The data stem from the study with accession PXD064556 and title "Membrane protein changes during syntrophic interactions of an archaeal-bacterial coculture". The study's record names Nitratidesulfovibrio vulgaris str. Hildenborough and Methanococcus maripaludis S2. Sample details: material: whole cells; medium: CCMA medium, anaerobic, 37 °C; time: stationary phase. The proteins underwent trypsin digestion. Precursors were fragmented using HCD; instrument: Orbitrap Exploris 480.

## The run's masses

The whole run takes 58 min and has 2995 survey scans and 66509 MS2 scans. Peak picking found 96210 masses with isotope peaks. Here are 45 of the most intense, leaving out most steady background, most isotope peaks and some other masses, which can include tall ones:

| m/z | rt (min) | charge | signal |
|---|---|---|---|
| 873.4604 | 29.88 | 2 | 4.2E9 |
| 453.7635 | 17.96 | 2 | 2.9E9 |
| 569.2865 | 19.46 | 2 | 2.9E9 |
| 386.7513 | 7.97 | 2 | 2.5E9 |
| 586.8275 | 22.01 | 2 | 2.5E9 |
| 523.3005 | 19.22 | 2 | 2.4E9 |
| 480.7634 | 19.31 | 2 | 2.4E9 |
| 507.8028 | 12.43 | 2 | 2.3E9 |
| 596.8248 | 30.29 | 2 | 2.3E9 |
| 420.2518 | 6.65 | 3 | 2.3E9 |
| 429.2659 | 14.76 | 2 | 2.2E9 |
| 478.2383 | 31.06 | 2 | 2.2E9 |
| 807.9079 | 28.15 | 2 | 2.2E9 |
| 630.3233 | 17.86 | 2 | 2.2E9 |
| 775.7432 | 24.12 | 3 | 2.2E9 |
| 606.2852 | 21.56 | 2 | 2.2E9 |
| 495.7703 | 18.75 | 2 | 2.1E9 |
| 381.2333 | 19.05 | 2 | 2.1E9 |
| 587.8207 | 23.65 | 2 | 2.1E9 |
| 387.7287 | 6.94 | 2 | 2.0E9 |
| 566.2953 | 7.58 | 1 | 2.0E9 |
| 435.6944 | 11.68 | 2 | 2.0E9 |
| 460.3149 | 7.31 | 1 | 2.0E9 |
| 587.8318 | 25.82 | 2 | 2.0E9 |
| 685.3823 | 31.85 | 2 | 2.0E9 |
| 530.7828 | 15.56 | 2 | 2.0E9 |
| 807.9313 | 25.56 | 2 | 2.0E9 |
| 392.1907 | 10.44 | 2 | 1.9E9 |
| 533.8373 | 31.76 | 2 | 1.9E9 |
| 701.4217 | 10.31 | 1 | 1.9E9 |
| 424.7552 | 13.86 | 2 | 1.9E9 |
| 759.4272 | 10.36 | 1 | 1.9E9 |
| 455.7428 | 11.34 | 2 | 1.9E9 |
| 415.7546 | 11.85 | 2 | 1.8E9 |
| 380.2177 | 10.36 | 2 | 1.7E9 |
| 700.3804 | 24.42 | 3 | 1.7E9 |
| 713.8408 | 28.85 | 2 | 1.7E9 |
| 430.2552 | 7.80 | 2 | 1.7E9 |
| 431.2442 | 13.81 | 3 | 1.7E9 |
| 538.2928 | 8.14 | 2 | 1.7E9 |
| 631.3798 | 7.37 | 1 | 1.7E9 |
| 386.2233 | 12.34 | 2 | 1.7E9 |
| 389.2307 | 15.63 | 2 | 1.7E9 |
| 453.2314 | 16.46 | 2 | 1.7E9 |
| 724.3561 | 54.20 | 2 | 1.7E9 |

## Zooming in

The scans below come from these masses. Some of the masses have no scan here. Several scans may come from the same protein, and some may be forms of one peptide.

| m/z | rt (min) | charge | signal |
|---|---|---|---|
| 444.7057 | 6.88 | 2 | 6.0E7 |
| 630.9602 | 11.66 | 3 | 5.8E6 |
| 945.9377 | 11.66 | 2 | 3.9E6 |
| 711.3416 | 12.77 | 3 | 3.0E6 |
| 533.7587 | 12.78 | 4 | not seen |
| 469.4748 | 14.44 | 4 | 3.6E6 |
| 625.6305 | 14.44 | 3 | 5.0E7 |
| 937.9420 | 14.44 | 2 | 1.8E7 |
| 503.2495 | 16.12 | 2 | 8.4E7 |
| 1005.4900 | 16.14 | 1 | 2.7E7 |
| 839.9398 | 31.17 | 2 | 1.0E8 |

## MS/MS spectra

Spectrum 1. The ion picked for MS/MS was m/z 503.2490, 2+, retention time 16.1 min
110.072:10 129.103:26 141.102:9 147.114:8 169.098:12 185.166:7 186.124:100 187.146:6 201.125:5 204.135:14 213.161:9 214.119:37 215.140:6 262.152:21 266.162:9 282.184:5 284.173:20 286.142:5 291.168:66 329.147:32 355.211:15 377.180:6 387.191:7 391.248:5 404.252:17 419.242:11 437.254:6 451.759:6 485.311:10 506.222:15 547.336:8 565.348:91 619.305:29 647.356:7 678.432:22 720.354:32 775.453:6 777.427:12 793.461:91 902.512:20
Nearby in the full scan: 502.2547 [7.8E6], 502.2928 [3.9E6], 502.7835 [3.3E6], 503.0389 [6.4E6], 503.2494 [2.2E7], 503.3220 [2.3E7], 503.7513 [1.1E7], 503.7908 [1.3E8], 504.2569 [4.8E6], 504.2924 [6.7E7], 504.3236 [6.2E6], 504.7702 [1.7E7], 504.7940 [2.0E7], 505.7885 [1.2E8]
Matches:
- GDLTLEDSR 90%
Peak identities: 720.35 y6, 619.31 y5, 262.15 y2, 506.22 y4, 387.19 b4, 377.18 y3, 286.14 b3
Probably mixed in: NVDIPIAHK (2+), giving 147.11 y1, 214.12 b2, 284.17 y2, 329.15 b3, 355.21 y3, 565.35 y5, 678.43 y6, 793.46 y7

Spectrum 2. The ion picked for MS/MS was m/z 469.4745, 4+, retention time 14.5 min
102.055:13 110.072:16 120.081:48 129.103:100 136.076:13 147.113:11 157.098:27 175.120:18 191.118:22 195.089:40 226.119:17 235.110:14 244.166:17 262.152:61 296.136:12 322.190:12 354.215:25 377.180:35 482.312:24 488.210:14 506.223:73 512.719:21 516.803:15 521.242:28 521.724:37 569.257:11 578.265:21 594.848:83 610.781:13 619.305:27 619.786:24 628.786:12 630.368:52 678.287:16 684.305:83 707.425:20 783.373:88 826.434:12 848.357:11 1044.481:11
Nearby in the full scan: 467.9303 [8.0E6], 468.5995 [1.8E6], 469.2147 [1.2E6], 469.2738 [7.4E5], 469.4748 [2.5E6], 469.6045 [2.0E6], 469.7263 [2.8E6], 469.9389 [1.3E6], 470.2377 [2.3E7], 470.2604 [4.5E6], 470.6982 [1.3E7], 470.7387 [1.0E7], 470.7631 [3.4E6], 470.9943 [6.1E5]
Against scan 1, the neutral mass is about 869.39 Da heavier. The peaks in common include scan 1's y2, y3, y4 and y5.
Matches:
- GHTAMSERGDLTLEDSR 99%
Peak identities: 506.22 y4, 262.15 y2, 195.09 b2, 521.72 b10^2, 377.18 y3, 619.31 y5, 619.79 b12-H2O^2, 578.27 b11^2, 512.72 b10-H2O^2, 175.12 y1, 110.07 immonium H, 488.21 y4-H2O, 102.06 immonium E, 628.79 b12^2, 296.14 b3, 569.26 b11-H2O^2

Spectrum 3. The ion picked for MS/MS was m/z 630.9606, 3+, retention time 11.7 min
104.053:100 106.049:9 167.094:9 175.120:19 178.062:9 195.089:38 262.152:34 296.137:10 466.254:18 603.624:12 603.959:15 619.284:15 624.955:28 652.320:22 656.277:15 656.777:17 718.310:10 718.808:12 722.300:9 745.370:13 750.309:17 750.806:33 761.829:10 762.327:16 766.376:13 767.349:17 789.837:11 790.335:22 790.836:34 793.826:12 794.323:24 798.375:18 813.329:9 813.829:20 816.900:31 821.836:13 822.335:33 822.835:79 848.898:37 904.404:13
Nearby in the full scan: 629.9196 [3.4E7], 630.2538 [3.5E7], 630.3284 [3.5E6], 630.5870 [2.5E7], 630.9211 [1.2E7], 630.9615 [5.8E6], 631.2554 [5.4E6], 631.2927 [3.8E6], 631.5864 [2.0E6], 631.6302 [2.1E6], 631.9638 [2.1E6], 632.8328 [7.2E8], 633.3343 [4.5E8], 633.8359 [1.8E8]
Compared with scan 2, the neutral mass is about 15.99 Da heavier. The peaks in common include scan 2's b2, b3, y1 and y2.
Matches:
- GHTAM[Oxidation]SERGDLTLEDSR 90%
Peak identities: 104.05 immonium M, 195.09 b2, 848.90 y15^2, 262.15 y2, 816.90 y15-CH4SO^2, 624.96 p-H2O^3, 175.12 y1, 798.38 y14^2, 766.38 y14-CH4SO^2, 296.14 b3, 167.09 a2
Probably mixed in: GGMGSGMM[Oxidation]QMHDGEGPHR (3+), giving 466.25 y4, 652.32 y6, 767.35 y7, 904.40 y8

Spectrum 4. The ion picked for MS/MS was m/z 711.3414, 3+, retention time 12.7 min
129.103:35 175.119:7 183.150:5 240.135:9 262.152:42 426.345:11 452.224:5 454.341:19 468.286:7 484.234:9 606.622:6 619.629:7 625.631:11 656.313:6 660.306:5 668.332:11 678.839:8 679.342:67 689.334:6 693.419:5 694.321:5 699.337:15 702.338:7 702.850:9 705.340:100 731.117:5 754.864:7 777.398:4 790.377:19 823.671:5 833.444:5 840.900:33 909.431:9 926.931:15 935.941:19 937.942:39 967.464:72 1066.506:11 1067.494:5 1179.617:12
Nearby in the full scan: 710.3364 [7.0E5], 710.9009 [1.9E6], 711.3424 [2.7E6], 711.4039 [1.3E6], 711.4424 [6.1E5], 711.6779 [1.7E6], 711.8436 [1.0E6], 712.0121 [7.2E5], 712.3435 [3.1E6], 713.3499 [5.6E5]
Against scan 2, this peptide measures about 257.13 Da heavier. The peaks in common include scan 2's y1 and y2. Shifted by that mass: scan 2's b2 to 452.22 (b4 here).
Matches:
- EKGHTAMSERGDLTLEDSR 99%
Peak identities: 705.34 p-H2O^3, 262.15 y2, 937.94 y17^2, 840.90 y15^2, 935.94 b17^2, 790.38 y14^2, 926.93 b17-H2O^2, 1066.51 p^2, 625.63 y17^3, 668.33 y18^3, 909.43 y16^2, 240.14 b2-H2O, 175.12 y1, 754.86 y13^2, 702.34 y6-H2O, 689.33 y12^2, 606.62 y16^3, 833.44 y7, 452.22 b4
Probably mixed in: KILVPVDGSEHAR (2+), giving 454.34 b4, 656.31 y6, 967.46 y9, 1179.62 y11

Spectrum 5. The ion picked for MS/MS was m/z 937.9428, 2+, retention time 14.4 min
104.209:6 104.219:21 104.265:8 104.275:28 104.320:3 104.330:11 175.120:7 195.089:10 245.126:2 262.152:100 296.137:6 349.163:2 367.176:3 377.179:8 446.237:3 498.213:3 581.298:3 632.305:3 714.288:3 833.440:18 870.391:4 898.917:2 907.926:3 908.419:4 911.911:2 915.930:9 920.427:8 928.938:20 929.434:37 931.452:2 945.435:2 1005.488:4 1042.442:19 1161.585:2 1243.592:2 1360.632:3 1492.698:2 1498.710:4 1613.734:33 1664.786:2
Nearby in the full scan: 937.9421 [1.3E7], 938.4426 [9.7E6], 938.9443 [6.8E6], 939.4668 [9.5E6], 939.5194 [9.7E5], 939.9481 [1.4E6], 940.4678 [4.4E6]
The same neutral mass as scan 2, in a different charge state and at about the same time. Shared peaks include that scan's b2, b3, y1, y2 and y3.
Matches:
- GHTAMSERGDLTLEDSR 99%
Peak identities: 262.15 y2, 929.43 p-NH3^2, 1613.73 b15, 928.94 p-H2O^2, 1042.44 b10, 833.44 y7, 195.09 b2, 377.18 y3, 175.12 y1, 296.14 b3, 1005.49 y9, 1498.71 b14, 870.39 b8, 581.30 y10^2, 1360.63 y12-NH3, 367.18 b4, 714.29 b7, 498.21 b5, 349.16 b4-H2O, 1161.59 y10, 245.13 y2-NH3

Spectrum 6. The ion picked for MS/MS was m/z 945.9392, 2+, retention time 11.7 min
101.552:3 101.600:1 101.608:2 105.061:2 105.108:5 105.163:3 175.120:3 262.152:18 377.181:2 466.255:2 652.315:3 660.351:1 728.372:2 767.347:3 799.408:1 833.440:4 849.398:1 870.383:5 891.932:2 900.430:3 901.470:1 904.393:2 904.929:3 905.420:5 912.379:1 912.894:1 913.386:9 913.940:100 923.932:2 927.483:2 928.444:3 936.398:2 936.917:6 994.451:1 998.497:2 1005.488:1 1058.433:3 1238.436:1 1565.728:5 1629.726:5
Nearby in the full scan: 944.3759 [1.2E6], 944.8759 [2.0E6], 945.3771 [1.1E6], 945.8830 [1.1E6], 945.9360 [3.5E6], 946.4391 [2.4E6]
Compared with scan 5, this peptide measures about 15.99 Da heavier. Shared peaks include scan 5's y1, y2, y3, y7 and y9. Moved by the same mass: scan 5's b10 to 1058.43, b15 to 1629.73.
Matches:
- GHTAM[Oxidation]SERGDLTLEDSR 90%
Peak identities: 913.94 p-CH4SO^2, 262.15 y2, 1565.73 b15-CH4SO, 1629.73 b15, 833.44 y7, 1058.43 b10, 175.12 y1, 377.18 y3, 1005.49 y9

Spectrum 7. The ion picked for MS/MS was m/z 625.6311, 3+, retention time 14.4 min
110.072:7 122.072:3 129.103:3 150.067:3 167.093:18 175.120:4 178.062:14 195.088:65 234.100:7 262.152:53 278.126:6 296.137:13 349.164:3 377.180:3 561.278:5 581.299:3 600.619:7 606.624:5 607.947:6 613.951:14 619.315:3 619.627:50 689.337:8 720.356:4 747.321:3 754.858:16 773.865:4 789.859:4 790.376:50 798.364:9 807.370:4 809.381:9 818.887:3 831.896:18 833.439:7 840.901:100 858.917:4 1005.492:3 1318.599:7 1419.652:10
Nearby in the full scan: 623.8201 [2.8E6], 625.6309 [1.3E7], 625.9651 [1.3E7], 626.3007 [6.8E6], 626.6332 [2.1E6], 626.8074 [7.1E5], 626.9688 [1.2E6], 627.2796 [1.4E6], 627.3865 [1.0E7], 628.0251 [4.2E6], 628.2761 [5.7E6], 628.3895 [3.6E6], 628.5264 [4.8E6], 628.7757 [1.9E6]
The same neutral mass as scan 5, in a different charge state and at about the same time. Recurring here: scan 5's b2, b3, y1, y2, y3, y7, y9 and y10^2.
Matches:
- GHTAMSERGDLTLEDSR 99%
Peak identities: 840.90 y15^2, 195.09 b2, 262.15 y2, 790.38 y14^2, 619.63 p-H2O^3, 831.90 y15-H2O^2, 167.09 a2, 754.86 y13^2, 296.14 b3, 798.36 b15-H2O^2, 689.34 y12^2, 833.44 y7, 110.07 immonium H, 278.13 b3-H2O, 606.62 y16^3, 807.37 b15^2, 720.36 y6, 175.12 y1, 1005.49 y9, 581.30 y10^2, 377.18 y3, 349.16 b4-H2O

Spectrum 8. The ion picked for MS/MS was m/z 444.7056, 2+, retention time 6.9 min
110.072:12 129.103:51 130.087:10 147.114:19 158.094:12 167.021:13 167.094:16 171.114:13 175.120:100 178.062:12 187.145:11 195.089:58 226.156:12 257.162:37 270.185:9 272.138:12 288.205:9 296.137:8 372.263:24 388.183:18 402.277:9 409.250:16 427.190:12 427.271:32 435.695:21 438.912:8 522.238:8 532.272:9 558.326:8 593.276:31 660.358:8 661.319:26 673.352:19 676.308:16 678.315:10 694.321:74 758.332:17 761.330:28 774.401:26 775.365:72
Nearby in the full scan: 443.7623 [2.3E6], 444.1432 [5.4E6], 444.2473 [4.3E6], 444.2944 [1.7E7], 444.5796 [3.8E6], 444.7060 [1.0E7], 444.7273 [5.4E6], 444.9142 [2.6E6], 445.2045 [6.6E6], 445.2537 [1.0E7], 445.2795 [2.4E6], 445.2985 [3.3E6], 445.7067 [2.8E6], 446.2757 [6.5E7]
Against scan 2, this peptide measures about 986.47 Da lighter. The peaks in common include that scan's b2, b3 and y1.
Matches:
- GHTAMSER 80%
Peak identities: 175.12 y1, 694.32 y6, 195.09 b2, 593.28 y5, 167.09 a2, 676.31 y6-H2O, 158.09 y1-NH3, 110.07 immonium H, 296.14 b3, 522.24 y4

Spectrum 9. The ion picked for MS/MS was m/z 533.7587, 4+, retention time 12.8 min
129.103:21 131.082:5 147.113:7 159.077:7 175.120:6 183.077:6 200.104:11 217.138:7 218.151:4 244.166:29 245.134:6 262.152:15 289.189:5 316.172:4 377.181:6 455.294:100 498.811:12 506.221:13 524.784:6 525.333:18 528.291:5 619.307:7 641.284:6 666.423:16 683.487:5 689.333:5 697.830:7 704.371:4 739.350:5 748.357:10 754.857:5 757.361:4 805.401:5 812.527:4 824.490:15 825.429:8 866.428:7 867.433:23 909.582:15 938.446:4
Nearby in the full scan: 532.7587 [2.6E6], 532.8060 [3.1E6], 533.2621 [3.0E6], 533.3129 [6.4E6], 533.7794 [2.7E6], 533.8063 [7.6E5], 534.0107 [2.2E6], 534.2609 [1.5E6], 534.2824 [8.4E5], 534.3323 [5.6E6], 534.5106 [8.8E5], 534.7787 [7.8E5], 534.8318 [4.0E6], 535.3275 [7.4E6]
Same neutral mass as scan 4, in a different charge state and at about the same time. The peaks in common include that scan's y1, y2, y12^2 and y13^2.
Matches:
- EKGHTAMSERGDLTLEDSR 90%
Peak identities: 262.15 y2, 506.22 y4, 748.36 b14-H2O^2, 619.31 y5, 697.83 b13-H2O^2, 641.28 b12-H2O^2, 175.12 y1, 377.18 y3, 689.33 y12^2, 754.86 y13^2, 757.36 b14^2

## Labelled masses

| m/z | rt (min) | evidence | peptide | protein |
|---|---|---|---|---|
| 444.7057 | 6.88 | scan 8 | GHTAMSER (uncertain) | Alcohol dehydrogenase, iron-containing (Q729Z6), if the peptide is right |
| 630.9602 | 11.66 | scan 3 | GHTAM[Oxidation]SERGDLTLEDSR | Alcohol dehydrogenase, iron-containing (Q729Z6) |
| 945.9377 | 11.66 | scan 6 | GHTAM[Oxidation]SERGDLTLEDSR | Alcohol dehydrogenase, iron-containing (Q729Z6) |
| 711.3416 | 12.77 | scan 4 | EKGHTAMSERGDLTLEDSR | Alcohol dehydrogenase, iron-containing (Q729Z6) |
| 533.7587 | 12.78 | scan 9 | EKGHTAMSERGDLTLEDSR | Alcohol dehydrogenase, iron-containing (Q729Z6) |
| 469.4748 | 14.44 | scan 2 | GHTAMSERGDLTLEDSR | Alcohol dehydrogenase, iron-containing (Q729Z6) |
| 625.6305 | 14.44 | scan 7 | GHTAMSERGDLTLEDSR | Alcohol dehydrogenase, iron-containing (Q729Z6) |
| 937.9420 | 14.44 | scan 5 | GHTAMSERGDLTLEDSR | Alcohol dehydrogenase, iron-containing (Q729Z6) |
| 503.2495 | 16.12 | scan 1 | GDLTLEDSR | Alcohol dehydrogenase, iron-containing (Q729Z6) |
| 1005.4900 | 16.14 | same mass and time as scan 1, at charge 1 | GDLTLEDSR | Alcohol dehydrogenase, iron-containing (Q729Z6) |
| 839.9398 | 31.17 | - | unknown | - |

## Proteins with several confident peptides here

- Scans 1, 2, 3, 4, 5, 6, 7 and 9: 3 peptides of Alcohol dehydrogenase, iron-containing (DVU_2201, Q729Z6, Nitratidesulfovibrio vulgaris). These scans cover residues 360-378 of its 385 residues. Scan 8 may belong here too.